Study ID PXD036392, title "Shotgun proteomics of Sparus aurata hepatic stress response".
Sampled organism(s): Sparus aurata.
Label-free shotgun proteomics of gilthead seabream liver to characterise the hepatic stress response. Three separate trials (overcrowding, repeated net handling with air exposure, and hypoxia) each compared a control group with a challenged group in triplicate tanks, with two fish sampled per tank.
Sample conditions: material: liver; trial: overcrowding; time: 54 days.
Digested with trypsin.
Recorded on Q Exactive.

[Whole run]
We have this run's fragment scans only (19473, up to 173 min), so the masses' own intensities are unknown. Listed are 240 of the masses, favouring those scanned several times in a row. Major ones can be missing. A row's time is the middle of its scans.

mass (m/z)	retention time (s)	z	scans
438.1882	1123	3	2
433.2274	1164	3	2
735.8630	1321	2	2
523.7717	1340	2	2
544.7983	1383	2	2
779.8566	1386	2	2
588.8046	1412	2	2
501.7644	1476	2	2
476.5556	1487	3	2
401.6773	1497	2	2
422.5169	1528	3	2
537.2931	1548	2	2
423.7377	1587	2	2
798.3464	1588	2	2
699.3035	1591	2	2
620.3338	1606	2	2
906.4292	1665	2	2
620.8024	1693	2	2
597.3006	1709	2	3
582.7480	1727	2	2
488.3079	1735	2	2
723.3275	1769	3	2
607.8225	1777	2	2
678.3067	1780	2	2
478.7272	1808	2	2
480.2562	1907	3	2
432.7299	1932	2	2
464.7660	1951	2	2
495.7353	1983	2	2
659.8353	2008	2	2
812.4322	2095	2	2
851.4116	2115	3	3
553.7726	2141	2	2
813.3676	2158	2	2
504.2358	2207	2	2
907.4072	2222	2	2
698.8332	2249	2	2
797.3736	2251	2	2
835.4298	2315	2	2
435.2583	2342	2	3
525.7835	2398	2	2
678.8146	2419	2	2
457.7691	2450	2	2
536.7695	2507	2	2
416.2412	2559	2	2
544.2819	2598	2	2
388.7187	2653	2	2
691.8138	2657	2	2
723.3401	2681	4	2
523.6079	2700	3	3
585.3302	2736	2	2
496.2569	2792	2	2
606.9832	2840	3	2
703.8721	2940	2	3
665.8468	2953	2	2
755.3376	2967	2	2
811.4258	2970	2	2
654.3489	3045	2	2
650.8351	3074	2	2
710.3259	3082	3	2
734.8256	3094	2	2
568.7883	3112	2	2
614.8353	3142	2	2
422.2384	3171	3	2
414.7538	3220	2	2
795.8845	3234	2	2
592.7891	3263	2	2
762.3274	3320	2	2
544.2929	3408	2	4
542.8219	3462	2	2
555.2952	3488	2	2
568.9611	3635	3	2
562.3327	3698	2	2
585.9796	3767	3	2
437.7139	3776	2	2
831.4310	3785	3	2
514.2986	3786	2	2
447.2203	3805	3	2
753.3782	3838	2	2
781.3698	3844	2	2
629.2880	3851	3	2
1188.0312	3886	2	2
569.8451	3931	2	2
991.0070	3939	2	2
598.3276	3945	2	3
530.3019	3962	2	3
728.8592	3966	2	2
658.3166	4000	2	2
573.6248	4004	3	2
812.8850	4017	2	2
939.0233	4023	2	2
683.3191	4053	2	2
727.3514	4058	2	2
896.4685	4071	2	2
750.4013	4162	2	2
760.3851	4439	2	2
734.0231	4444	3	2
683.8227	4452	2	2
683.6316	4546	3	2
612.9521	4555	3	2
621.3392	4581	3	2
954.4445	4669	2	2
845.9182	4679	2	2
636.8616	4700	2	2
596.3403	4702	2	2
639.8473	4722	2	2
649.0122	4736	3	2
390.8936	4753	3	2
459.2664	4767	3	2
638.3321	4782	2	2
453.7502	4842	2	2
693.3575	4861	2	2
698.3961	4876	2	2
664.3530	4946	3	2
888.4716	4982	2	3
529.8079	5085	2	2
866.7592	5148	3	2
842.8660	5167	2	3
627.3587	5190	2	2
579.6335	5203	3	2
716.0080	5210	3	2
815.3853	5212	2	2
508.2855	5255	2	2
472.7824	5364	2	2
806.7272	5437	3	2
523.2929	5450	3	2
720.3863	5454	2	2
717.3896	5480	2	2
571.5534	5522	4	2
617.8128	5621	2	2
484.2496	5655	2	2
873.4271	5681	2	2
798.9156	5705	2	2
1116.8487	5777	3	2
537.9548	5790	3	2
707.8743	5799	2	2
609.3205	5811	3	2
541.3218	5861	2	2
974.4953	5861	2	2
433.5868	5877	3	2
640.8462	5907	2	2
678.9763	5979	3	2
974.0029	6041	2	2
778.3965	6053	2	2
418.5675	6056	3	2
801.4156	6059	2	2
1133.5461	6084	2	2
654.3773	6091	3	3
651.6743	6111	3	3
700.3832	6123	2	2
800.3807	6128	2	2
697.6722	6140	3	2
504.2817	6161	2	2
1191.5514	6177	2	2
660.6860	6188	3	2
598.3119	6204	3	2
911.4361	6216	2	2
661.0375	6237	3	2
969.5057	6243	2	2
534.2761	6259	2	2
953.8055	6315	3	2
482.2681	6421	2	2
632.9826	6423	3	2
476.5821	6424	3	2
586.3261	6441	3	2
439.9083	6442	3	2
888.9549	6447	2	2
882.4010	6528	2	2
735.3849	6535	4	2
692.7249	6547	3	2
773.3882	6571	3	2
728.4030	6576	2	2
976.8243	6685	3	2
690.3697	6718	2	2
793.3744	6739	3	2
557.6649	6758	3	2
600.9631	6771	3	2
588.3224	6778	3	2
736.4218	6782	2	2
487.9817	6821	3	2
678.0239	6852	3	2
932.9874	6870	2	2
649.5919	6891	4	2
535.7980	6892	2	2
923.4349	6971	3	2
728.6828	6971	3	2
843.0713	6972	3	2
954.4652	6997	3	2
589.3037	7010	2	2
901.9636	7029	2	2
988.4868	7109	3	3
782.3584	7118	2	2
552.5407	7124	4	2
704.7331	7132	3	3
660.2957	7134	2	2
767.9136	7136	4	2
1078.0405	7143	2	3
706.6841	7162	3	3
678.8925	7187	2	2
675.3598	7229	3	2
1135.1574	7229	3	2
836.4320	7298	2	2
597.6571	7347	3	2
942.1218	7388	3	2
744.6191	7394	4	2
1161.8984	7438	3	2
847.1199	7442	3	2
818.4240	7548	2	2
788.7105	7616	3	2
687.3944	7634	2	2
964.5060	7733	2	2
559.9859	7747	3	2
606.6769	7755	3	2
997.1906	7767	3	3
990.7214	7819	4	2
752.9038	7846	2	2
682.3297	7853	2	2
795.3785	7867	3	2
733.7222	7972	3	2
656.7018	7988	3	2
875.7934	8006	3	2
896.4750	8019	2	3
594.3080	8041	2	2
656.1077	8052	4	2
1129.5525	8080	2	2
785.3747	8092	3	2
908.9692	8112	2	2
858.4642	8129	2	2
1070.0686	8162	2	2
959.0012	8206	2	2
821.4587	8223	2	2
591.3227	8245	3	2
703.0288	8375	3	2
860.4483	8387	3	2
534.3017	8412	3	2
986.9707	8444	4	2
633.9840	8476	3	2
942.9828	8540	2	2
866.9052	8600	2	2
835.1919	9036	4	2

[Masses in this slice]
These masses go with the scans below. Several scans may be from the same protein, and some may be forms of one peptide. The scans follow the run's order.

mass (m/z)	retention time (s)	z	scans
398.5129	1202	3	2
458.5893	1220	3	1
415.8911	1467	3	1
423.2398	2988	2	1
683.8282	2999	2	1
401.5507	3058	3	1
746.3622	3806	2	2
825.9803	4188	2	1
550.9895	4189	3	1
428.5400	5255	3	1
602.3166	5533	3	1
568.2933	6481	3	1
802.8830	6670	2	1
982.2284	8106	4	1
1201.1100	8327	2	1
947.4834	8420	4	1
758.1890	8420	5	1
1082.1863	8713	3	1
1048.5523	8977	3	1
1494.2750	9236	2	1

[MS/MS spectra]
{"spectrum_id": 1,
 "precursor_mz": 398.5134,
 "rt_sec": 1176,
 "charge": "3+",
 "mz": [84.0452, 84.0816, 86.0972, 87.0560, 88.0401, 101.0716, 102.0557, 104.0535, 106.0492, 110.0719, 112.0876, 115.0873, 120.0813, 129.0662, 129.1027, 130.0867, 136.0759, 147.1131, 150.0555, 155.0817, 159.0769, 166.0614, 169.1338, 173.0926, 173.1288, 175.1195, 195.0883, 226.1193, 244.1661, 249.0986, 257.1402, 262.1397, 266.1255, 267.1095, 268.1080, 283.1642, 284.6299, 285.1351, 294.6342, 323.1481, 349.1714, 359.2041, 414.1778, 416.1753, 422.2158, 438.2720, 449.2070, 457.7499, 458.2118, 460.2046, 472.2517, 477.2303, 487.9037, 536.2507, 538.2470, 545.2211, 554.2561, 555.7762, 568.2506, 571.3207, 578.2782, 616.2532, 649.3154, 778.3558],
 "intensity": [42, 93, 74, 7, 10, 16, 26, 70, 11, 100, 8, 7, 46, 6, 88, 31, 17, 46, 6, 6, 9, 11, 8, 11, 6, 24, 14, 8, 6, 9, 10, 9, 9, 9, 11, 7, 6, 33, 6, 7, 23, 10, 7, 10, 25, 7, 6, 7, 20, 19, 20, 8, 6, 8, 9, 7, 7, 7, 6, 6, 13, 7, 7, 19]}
What each peak is: {"y1": 147.1131, "y2": 262.1397, "y3": 349.1714, "y4": 477.2303, "y5": 578.2782, "y6": 649.3154, "y7": 778.3558, "y8(2+)": 458.2118, "b3": 416.1753, "b4": 545.2211, "b5": 616.2532, "y1-H2O": 129.1027, "y1-NH3": 130.0867, "y4-NH3": 460.2046, "y8-H2O(2+)": 449.2070, "b7-H2O(2+)": 414.1778, "E-H2O immonium": 84.0452, "K-NH3 immonium": 84.0816, "D immonium": 88.0401, "Q immonium": 101.0716, "E immonium": 102.0557, "M immonium": 104.0535, "H immonium": 110.0719, "F immonium": 120.0813}
Best match: MFHEATQSDK (prob. 0.99)

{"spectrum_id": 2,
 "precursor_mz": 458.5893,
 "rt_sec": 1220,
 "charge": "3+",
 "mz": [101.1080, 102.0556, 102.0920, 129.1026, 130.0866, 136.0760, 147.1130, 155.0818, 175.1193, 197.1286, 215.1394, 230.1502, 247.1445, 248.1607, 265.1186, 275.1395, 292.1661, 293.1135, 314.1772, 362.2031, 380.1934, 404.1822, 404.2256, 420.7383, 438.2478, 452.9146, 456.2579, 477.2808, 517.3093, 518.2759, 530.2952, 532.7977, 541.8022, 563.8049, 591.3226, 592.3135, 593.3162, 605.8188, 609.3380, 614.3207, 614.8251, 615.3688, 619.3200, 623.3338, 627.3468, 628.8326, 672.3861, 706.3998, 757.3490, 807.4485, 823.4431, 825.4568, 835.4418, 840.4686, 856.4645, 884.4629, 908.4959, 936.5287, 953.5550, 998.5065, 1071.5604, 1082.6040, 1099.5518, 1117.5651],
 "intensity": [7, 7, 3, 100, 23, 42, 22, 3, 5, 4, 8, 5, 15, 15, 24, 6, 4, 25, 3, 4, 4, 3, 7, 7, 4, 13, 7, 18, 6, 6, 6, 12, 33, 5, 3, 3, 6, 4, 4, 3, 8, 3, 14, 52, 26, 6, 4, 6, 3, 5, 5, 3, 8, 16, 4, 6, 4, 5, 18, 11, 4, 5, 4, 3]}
What each peak is: {"y1": 147.1130, "y2": 248.1607, "y3": 362.2031, "y5": 530.2952, "y6": 627.3468, "y6(2+)": 314.1772, "y8": 840.4686, "y8(2+)": 420.7383, "y9": 953.5550, "y9(2+)": 477.2808, "y10": 1082.6040, "y10(2+)": 541.8022, "y11(2+)": 623.3338, "b2": 292.1661, "b10(2+)": 563.8049, "y1-H2O": 129.1026, "y1-NH3": 130.0866, "y2-H2O": 230.1502, "y6-H2O": 609.3380, "y8-NH3": 823.4431, "y9-NH3": 936.5287, "y10-H2O(2+)": 532.7977, "y11-NH3(2+)": 614.8251, "b2-NH3": 275.1395, "b3-NH3": 404.1822, "b11-NH3(2+)": 605.8188, "a1": 101.1080, "p-NH3(3+)": 452.9146, "int. YE-CO": 265.1186, "int. YE": 293.1135, "int. PPAN": 380.1934, "int. ELGR": 456.2579, "E immonium": 102.0556, "Y immonium": 136.0760}
Best match: KYELGRPPANTK (prob. 0.99)

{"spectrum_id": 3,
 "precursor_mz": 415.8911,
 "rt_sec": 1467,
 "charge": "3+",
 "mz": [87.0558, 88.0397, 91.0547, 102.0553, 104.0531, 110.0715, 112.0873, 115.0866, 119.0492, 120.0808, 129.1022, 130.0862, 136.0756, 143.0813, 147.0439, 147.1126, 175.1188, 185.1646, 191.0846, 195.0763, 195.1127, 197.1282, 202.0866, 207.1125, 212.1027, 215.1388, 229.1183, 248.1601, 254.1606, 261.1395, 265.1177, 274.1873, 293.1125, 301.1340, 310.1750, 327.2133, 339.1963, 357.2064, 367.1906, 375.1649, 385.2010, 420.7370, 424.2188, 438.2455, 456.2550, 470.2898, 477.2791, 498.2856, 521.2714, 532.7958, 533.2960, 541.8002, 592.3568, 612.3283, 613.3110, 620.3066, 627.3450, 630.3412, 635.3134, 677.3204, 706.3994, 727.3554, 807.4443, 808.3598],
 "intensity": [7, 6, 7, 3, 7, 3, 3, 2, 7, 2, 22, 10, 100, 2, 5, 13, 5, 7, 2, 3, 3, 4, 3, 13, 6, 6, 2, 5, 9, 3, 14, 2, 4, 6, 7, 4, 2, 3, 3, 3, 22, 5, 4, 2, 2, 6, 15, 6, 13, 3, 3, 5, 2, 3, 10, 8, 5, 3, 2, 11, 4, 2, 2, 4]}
Against scan 2, this peptide measures about 128.09 Da lighter. Recurring here: that scan's y1, y2, y6, y8(2+), y9(2+) and y10(2+).
What each peak is: {"y1": 147.1126, "y2": 248.1601, "y6": 627.3450, "y8(2+)": 420.7370, "y9(2+)": 477.2791, "y10(2+)": 541.8002, "b2": 293.1125, "y1-H2O": 129.1022, "y1-NH3": 130.0862, "y10-H2O(2+)": 532.7958, "a2": 265.1177, "int. LGR": 327.2133, "int. ELGR": 456.2550, "N immonium": 87.0558, "E immonium": 102.0553, "R-NH3 immonium": 112.0873, "Y immonium": 136.0756, "y10-H2O(2+) M+1": 533.2960}
Best match: YELGRPPANTK (prob. 0.99)
Probably co-isolated: RPMIDNPNYK/3 at m/z 416.55, with b2 254.1606, y2 310.1750, b3 385.2010, y3 424.2188, b4 498.2856, y4 521.2714, b5 613.3110, y5 635.3134, b6 727.3554

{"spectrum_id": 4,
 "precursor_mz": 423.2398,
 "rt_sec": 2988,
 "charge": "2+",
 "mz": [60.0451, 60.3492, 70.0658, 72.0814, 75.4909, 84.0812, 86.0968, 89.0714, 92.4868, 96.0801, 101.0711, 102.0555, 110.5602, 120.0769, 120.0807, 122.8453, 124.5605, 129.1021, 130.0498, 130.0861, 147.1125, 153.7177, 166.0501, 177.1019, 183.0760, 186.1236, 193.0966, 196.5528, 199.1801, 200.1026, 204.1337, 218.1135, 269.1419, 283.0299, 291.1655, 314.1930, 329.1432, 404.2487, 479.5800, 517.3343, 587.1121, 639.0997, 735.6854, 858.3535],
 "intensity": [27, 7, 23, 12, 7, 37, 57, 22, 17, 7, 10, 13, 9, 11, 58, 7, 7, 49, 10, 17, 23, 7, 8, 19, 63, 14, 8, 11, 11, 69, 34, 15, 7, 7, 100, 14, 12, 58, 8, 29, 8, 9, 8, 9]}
What each peak is: {"y1": 147.1125, "y2": 204.1337, "y3": 291.1655, "y4": 404.2487, "y5": 517.3343, "b1": 130.0498, "b3": 329.1432, "y1-H2O": 129.1021, "y1-NH3": 130.0861, "y2-H2O": 186.1236, "y6-H2O(2+)": 314.1930, "b2-H2O": 183.0760, "a1": 102.0555, "int. AQ": 200.1026, "S immonium": 60.0451, "K-NH3 immonium": 84.0812, "L/I immonium": 86.0968, "Q immonium": 101.0711}
Best match: [Acetyl]-SAQIISGK (prob. 0.99)

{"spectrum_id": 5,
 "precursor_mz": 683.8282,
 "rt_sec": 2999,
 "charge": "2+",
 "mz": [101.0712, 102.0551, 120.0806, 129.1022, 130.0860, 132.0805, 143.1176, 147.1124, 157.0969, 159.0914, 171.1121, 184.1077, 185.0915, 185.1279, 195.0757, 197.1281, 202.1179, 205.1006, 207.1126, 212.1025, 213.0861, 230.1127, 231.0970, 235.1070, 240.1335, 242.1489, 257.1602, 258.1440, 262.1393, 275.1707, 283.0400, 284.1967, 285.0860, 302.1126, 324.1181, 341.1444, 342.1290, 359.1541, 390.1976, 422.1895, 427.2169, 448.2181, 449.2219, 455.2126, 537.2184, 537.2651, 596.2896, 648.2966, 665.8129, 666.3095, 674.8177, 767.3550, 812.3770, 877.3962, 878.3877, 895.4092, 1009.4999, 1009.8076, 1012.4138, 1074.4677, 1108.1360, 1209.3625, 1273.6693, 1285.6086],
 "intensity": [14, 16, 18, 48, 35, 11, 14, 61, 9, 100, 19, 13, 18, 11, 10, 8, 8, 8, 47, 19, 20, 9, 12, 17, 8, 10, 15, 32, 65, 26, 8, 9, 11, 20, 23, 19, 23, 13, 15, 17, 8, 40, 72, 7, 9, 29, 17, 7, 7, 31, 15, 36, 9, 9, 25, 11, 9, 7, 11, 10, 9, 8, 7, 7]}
What each peak is: {"y1": 147.1124, "y2": 275.1707, "y3": 390.1976, "y4": 537.2651, "y5": 666.3095, "y6": 767.3550, "y7": 895.4092, "b2": 230.1127, "b3": 359.1541, "y1-H2O": 129.1022, "y1-NH3": 130.0860, "y2-H2O": 257.1602, "y2-NH3": 258.1440, "y5-H2O": 648.2966, "y7-H2O": 877.3962, "y7-NH3": 878.3877, "b2-H2O": 212.1025, "b2-NH3": 213.0861, "b3-H2O": 341.1444, "b3-NH3": 342.1290, "b4-NH3": 455.2126, "b7-H2O": 812.3770, "b9-H2O": 1074.4677, "a1": 101.0712, "a2": 202.1179, "p-H2O(2+)": 674.8177, "int. TE": 231.0970, "int. LQ": 242.1489, "E immonium": 102.0551, "F immonium": 120.0806}
Best match: QTELQTEFDQK (prob. 0.99)

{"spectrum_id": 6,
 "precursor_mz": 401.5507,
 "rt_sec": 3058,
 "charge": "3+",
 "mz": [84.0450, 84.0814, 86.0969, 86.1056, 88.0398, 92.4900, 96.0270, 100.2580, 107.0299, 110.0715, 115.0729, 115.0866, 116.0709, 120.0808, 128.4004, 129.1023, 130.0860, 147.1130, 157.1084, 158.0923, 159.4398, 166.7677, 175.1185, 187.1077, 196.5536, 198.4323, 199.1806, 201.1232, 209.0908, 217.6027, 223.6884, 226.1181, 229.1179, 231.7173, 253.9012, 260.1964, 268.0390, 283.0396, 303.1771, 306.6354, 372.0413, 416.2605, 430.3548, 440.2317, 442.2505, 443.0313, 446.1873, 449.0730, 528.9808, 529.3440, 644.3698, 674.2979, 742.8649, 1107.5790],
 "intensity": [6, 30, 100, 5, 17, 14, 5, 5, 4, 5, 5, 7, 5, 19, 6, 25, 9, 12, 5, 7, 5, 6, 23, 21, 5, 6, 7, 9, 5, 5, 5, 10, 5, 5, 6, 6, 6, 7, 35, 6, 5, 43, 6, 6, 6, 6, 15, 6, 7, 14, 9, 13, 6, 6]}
What each peak is: {"y1": 175.1185, "y2": 303.1771, "y3": 416.2605, "y4": 529.3440, "y5": 644.3698, "b4": 446.1873, "b6": 674.2979, "y1-H2O": 157.1084, "y1-NH3": 158.0923, "b2-H2O": 226.1181, "a1": 88.0398, "int. DI-CO": 201.1232, "int. DI": 229.1179, "Q-NH3 immonium": 84.0450, "K-NH3 immonium": 84.0814, "L/I immonium": 86.0969}
Best match: DKSDIDILQR (prob. 0.98)

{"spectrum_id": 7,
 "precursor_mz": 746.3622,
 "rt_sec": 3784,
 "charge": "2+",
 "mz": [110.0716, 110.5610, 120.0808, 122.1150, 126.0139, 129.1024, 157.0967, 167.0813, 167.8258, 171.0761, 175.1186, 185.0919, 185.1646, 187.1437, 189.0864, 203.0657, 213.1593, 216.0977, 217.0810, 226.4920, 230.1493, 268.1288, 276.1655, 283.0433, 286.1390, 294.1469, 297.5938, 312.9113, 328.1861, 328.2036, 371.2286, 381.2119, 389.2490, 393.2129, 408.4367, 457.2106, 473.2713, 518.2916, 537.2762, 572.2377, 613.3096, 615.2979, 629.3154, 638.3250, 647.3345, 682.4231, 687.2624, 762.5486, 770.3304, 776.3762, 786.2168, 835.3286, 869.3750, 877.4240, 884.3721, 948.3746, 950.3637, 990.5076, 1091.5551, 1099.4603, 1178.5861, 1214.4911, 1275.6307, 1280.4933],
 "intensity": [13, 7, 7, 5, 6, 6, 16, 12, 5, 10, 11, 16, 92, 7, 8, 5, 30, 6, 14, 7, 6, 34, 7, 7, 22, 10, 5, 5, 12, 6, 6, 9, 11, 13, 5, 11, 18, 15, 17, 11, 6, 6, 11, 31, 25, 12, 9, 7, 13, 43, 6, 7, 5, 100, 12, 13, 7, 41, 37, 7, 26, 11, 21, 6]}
What each peak is: {"y1": 175.1186, "y2": 276.1655, "y3": 389.2490, "y4": 518.2916, "y5": 647.3345, "y6": 776.3762, "y7": 877.4240, "y8": 990.5076, "y9": 1091.5551, "y10": 1178.5861, "y11": 1275.6307, "y11(2+)": 638.3250, "b2": 217.0810, "b6": 615.2979, "y9-H2O(2+)": 537.2762, "a2": 189.0864, "a3": 286.1390, "int. PS-CO": 157.0967, "int. PS-H2O": 167.0813, "int. PS": 185.0919, "int. PSTLTE": 629.3154}
Best match: TDPSTLTEEEITR (prob. 0.99)
Probably co-isolated: LVDSQNFDDYM[Oxidation]K/2 at m/z 745.83, with b2 213.1593, y2 294.1469, b3 328.1861, y3 457.2106, y4 572.2377, y5 687.2624, y7 948.3746

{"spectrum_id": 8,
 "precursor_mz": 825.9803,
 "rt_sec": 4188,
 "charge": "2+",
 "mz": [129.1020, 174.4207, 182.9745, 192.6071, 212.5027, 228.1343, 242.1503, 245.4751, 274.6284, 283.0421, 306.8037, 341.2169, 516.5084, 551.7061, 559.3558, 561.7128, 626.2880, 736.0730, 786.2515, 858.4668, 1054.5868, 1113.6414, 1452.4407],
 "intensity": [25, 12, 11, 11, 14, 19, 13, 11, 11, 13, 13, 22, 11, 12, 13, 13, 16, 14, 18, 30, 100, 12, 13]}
What each peak is: {"y5": 559.3558, "y8": 858.4668, "y10": 1054.5868, "b2": 228.1343, "b3": 341.2169, "int. LQ": 242.1503}
Best match: LNLQKPVPSDIAISR (prob. 0.90)

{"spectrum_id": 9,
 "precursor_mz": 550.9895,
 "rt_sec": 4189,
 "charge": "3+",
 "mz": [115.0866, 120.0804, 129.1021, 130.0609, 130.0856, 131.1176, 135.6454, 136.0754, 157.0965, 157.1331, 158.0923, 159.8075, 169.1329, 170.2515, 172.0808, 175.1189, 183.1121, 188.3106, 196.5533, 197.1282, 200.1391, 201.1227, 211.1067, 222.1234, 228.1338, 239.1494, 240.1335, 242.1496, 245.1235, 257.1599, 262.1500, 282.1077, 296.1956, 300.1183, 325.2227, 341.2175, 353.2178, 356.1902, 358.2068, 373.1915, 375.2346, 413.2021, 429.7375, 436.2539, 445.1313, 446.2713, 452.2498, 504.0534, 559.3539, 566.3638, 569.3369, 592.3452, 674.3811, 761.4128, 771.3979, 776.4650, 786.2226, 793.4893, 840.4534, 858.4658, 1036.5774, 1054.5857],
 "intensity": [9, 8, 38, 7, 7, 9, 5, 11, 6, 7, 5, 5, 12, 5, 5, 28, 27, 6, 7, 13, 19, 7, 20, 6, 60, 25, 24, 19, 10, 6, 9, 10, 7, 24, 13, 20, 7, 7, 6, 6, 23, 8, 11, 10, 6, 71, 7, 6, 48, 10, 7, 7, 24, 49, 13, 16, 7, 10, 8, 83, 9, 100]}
The same neutral mass as scan 8, in a different charge state and at about the same time. The peaks in common include scan 8's b2, b3, y5, y8 and y10.
What each peak is: {"y1": 175.1189, "y2": 262.1500, "y3": 375.2346, "y4": 446.2713, "y5": 559.3539, "y6": 674.3811, "y7": 761.4128, "y8": 858.4658, "y8(2+)": 429.7375, "y10": 1054.5857, "b2": 228.1338, "b3": 341.2175, "b7": 793.4893, "y1-NH3": 158.0923, "y2-NH3": 245.1235, "y3-NH3": 358.2068, "y8-H2O": 840.4534, "y10-H2O": 1036.5774, "b2-NH3": 211.1067, "b4-NH3": 452.2498, "b7-NH3": 776.4650, "a2": 200.1391, "int. PV-CO": 169.1329, "int. IS-H2O": 183.1121, "int. PV": 197.1282, "int. IS": 201.1227, "int. LQ": 242.1496, "int. QK": 257.1599, "int. PSD-H2O": 282.1077, "int. PSD": 300.1183, "int. KPV": 325.2227, "int. NLQ": 356.1902, "int. PSDI": 413.2021}
Best match: LNLQKPVPSDIAISR (prob. 0.99)

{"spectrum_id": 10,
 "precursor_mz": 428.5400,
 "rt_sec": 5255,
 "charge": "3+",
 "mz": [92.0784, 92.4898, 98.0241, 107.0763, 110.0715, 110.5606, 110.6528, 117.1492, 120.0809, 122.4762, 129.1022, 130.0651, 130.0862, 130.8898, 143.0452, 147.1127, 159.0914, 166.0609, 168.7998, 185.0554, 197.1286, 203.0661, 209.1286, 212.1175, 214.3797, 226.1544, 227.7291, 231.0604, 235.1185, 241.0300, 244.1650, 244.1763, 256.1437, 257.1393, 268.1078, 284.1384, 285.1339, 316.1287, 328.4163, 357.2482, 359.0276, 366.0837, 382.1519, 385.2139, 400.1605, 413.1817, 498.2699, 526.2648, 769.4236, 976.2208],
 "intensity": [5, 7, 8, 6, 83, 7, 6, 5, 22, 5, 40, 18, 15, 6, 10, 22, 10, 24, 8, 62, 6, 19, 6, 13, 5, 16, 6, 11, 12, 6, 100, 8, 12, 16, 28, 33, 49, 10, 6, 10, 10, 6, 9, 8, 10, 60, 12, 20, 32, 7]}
What each peak is: {"y1": 147.1127, "y2": 244.1650, "y3": 357.2482, "y6": 769.4236, "y6(2+)": 385.2139, "b2": 231.0604, "y1-H2O": 129.1022, "y1-NH3": 130.0862, "y2-H2O": 226.1544, "a2": 203.0661, "int. DFH": 400.1605, "int. PWE": 413.1817, "int. PWEI": 526.2648, "H immonium": 110.0715, "F immonium": 120.0809, "W immonium": 159.0914}
Best match: DDFHPWEIPK (prob. 0.99)

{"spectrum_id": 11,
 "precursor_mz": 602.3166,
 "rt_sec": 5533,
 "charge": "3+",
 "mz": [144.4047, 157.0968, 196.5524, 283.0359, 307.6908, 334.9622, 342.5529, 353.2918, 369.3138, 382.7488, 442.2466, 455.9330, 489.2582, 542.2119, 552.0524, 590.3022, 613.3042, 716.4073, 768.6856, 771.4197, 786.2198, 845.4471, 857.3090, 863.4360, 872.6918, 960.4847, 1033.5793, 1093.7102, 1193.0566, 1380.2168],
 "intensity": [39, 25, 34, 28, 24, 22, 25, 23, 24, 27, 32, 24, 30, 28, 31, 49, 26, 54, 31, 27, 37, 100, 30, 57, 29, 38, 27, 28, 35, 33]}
What each peak is: {"y3": 489.2582, "y4": 590.3022, "y7": 863.4360, "y8": 960.4847, "b6": 716.4073, "b7": 845.4471}
Best match: FARLDIEPSSVTWQR (prob. 0.90)

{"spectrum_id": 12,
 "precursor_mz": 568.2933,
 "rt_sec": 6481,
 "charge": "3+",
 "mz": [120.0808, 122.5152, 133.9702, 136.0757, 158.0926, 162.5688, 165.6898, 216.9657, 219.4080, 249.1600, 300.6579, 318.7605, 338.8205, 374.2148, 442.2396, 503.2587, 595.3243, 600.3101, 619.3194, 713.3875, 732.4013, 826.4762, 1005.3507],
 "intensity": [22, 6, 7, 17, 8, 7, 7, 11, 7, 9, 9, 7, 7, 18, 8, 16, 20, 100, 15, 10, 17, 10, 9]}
What each peak is: {"y3": 374.2148, "y4": 503.2587, "y5": 600.3101, "y5(2+)": 300.6579, "y6": 713.3875, "y7": 826.4762, "y1-NH3": 158.0926, "a2": 249.1600, "Y immonium": 136.0757}
Best match: IYGADDIELLPEAQR (prob. 0.90)

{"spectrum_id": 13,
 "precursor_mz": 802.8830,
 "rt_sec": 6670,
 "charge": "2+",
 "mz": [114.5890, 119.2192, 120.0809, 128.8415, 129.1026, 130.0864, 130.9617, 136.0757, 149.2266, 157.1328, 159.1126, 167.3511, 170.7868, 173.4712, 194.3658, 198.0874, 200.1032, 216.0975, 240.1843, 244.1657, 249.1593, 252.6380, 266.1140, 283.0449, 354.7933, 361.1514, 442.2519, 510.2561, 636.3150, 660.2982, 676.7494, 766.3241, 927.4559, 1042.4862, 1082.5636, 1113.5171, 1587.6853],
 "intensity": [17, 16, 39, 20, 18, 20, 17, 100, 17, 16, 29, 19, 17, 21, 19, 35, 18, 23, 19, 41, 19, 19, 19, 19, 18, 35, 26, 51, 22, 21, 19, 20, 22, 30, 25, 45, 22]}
What each peak is: {"y4": 510.2561, "y8": 927.4559, "y9": 1042.4862, "y10": 1113.5171, "b2": 216.0975, "y1-H2O": 129.1026, "y1-NH3": 130.0864, "b2-H2O": 198.0874, "b3-H2O": 361.1514, "b6-H2O": 660.2982, "F immonium": 120.0809, "Y immonium": 136.0757}
Best match: QSYLADGFNVDFTK (prob. 0.90)

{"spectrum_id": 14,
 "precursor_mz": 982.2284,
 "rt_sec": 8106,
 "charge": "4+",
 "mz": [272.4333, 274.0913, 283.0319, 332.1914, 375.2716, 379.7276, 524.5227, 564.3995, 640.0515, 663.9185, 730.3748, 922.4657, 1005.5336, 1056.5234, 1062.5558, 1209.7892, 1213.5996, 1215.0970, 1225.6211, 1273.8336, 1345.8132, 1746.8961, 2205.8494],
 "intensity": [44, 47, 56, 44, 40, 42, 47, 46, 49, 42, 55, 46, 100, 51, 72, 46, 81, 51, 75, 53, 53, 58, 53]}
What each peak is: {"y8": 922.4657, "b8": 1056.5234, "b17(2+)": 1062.5558}
Best match: ELDIYHWVILRSSHTC[Carbamidomethyl]LSKTNSESM[Oxidation]ISMMLEAK (prob. 0.50)

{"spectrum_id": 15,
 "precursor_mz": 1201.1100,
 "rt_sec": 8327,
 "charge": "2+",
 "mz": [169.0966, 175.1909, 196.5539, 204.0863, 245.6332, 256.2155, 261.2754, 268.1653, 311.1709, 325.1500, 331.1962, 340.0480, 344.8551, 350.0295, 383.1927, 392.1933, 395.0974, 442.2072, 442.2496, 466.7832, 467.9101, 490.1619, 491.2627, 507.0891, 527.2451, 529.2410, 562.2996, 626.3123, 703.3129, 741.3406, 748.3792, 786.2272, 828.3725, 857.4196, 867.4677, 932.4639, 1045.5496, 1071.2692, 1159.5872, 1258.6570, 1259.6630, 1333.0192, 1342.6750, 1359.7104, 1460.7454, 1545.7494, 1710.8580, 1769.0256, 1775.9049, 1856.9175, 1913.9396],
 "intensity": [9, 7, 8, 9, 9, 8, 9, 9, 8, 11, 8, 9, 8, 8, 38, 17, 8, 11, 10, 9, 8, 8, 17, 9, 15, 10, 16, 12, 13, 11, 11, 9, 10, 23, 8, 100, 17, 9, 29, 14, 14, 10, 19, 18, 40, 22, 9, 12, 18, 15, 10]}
What each peak is: {"y3": 392.1933, "y4": 491.2627, "y5": 562.2996, "y6": 748.3792, "y8": 932.4639, "y9": 1045.5496, "y10": 1159.5872, "y11": 1258.6570, "y12": 1359.7104, "y13": 1460.7454, "y16": 1775.9049, "b6": 527.2451, "b7": 626.3123, "b8": 741.3406, "b9": 828.3725, "y12-NH3": 1342.6750, "b2-H2O": 169.0966, "int. PAV": 268.1653, "int. DPAV": 383.1927, "int. PSWA": 442.2072, "y11 M+1": 1259.6630}
Best match: SVGDPAVDSITTVNIPSWAVMNK (prob. 0.99)

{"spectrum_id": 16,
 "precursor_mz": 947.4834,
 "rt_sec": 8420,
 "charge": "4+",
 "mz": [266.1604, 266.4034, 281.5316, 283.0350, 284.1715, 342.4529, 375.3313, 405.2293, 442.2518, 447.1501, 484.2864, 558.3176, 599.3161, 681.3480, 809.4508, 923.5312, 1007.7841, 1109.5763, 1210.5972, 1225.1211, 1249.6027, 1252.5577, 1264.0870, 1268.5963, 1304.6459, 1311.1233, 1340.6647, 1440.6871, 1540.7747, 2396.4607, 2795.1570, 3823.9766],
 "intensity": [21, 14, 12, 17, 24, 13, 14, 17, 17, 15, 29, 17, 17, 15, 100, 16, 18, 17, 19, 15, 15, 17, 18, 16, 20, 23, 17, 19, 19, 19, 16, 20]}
What each peak is: {"y2": 284.1715, "y4": 484.2864, "y5": 599.3161, "y7": 809.4508, "y7(2+)": 405.2293, "b11": 1210.5972, "b13": 1440.6871, "y2-H2O": 266.1604, "b24-NH3(2+)": 1311.1233}
Best match: TATEEEVLHSITEVNENSSFHGLIVQLPLDSIHK (prob. 0.60)

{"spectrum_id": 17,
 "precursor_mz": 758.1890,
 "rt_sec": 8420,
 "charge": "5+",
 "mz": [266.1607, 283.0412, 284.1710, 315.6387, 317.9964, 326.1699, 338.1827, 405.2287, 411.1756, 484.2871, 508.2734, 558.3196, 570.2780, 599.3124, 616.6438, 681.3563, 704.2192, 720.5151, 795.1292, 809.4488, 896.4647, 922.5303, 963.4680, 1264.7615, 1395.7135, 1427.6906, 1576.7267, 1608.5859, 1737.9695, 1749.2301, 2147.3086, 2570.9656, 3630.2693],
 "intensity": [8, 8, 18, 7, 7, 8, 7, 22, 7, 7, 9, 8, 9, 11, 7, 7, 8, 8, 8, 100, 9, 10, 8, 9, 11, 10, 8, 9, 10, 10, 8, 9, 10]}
What each peak is: {"y2": 284.1710, "y4": 484.2871, "y5": 599.3124, "y7": 809.4488, "y7(2+)": 405.2287, "y8": 922.5303, "y2-H2O": 266.1607, "int. PLD": 326.1699, "int. LHS": 338.1827}
Best match: TATEEEVLHSITEVNENSSFHGLIVQLPLDSIHK (prob. 0.60)

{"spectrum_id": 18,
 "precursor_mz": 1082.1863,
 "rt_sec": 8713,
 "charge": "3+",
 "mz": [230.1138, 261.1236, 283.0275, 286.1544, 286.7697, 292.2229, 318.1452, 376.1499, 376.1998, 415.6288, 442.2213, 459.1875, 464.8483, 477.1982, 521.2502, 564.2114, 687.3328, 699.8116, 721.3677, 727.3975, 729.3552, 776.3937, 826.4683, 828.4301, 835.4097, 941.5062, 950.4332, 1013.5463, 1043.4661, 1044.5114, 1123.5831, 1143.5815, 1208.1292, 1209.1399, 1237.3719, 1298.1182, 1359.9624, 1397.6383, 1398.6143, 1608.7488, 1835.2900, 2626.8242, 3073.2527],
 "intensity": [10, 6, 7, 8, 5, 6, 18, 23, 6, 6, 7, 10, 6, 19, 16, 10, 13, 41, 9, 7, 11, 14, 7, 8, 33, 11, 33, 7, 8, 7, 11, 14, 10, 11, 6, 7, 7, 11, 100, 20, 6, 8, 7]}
What each peak is: none made
Best match: no confident match

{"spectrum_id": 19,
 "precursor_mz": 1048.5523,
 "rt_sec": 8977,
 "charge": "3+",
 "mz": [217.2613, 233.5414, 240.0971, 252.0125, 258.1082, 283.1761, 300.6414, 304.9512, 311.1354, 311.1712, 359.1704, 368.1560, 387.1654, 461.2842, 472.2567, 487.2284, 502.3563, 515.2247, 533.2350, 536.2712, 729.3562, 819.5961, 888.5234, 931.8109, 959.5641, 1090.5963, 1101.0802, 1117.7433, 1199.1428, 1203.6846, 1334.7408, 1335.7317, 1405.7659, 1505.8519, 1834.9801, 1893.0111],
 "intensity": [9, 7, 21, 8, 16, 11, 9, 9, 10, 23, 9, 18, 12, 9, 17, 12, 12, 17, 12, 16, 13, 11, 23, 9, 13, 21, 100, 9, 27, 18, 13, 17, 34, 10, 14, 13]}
What each peak is: {"y4": 461.2842, "y8": 888.5234, "y9": 959.5641, "y10": 1090.5963, "y11": 1203.6846, "y12": 1334.7408, "y13": 1405.7659, "y22(2+)": 1101.0802, "y24(2+)": 1199.1428, "b2": 258.1082, "b5": 533.2350, "b2-H2O": 240.0971, "b3-H2O": 311.1354, "b4-H2O": 368.1560, "b5-H2O": 515.2247, "b7-H2O": 729.3562, "int. VPGG": 311.1712}
Best match: EQAGFITPVPGGVGPMTVAMLMANTVLSAKR (prob. 0.90)

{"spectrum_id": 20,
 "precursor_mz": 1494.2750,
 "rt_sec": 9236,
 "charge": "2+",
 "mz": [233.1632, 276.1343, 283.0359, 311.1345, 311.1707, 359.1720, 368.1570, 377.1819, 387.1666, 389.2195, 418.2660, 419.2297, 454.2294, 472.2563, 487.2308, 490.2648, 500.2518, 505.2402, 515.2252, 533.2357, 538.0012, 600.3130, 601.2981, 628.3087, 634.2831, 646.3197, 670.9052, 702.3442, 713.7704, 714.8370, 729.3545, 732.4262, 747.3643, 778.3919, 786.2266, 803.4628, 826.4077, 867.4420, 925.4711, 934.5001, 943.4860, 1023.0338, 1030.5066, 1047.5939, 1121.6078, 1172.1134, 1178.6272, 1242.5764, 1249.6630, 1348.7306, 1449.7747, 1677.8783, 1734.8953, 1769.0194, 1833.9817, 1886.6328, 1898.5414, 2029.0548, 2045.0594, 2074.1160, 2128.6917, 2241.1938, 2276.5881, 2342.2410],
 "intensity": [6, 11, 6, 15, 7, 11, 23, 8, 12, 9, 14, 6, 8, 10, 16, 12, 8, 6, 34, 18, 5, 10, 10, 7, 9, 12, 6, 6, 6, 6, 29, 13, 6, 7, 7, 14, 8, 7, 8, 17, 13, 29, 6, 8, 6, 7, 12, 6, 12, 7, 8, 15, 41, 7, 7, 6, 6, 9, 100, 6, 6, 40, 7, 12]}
Relative to scan 19, this peptide measures about 156.10 Da lighter. Recurring here: scan 19's b5. Moved by the same mass: that scan's y8 to 732.4262 (y7 here), y9 to 803.4628 (y8 here), y10 to 934.5001 (y9 here), y11 to 1047.5939 (y10 here), y12 to 1178.6272 (y11 here).
What each peak is: {"y4": 418.2660, "y7": 732.4262, "y8": 803.4628, "y9": 934.5001, "y10": 1047.5939, "y11": 1178.6272, "y12": 1249.6630, "y13": 1348.7306, "y14": 1449.7747, "y16": 1677.8783, "y17": 1734.8953, "y18": 1833.9817, "y21": 2045.0594, "y21(2+)": 1023.0338, "y23": 2241.1938, "y24": 2342.2410, "b5": 533.2357, "b6": 646.3197, "b7": 747.3643, "b9": 943.4860, "b3-H2O": 311.1345, "b4-H2O": 368.1570, "b5-H2O": 515.2252, "b6-H2O": 628.3087, "b7-H2O": 729.3545, "b8-H2O": 826.4077, "b9-H2O": 925.4711, "a5": 505.2402, "int. AGF": 276.1343, "int. VPGG": 311.1707, "int. GPMT": 387.1666, "int. AGFI": 389.2195, "int. GFIT": 419.2297, "int. PMTVA": 500.2518}
Best match: EQAGFITPVPGGVGPMTVAMLMANTVLSAK (prob. 0.99)

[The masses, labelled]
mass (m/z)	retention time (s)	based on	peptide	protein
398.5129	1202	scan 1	MFHEATQSDK	MTHFD1
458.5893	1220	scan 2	KYELGRPPANTK	RPS8
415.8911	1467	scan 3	YELGRPPANTK	RPS8
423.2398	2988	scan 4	[Acetyl]-SAQIISGK	MTHFD1
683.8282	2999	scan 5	QTELQTEFDQK	Ribosome binding protein 1b (A0A671V3Q8)
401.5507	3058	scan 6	DKSDIDILQR	PIPOX
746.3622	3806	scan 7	TDPSTLTEEEITR	MTHFD1
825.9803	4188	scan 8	LNLQKPVPSDIAISR	MTHFD1
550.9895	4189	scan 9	LNLQKPVPSDIAISR	MTHFD1
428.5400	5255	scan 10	DDFHPWEIPK	Ependymin-1-like (A0A671XUL0)
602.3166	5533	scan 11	FARLDIEPSSVTWQR	MTHFD1
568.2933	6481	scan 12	IYGADDIELLPEAQR	MTHFD1
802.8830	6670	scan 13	QSYLADGFNVDFTK	Thyroxine-binding globulin (A0A671VW10)
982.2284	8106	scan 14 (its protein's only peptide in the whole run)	ELDIYHWVILRSSHTC[Carbamidomethyl]LSKTNSESM[Oxidation]ISMMLEAK (only a guess)	ZFYVE26, if the peptide is right (rests on one peptide)
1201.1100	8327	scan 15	SVGDPAVDSITTVNIPSWAVMNK	Lysosome membrane protein 2-like (A0A671V3F1)
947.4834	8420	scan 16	TATEEEVLHSITEVNENSSFHGLIVQLPLDSIHK (uncertain)	MTHFD1, if the peptide is right
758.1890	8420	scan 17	TATEEEVLHSITEVNENSSFHGLIVQLPLDSIHK (uncertain)	MTHFD1, if the peptide is right
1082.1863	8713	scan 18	not assigned	-
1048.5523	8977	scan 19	EQAGFITPVPGGVGPMTVAMLMANTVLSAKR	MTHFD1
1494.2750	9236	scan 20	EQAGFITPVPGGVGPMTVAMLMANTVLSAK	MTHFD1

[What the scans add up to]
- Scans 1, 4, 7, 8, 9, 11, 12, 19 and 20: 8 peptides of C-1-tetrahydrofolate synthase, cytoplasmic (MTHFD1, A0A671XDP2). These scans cover residues 2-9, 262-292, 309-323, 463-472, 504-531 and 832-846 of its 934 residues. Scans 16 and 17 may belong here too.
- Scans 2 and 3: 2 peptides of 40S ribosomal protein S8 (RPS8, A0A671WHK1). These scans cover residues 56-67 of its 238 residues.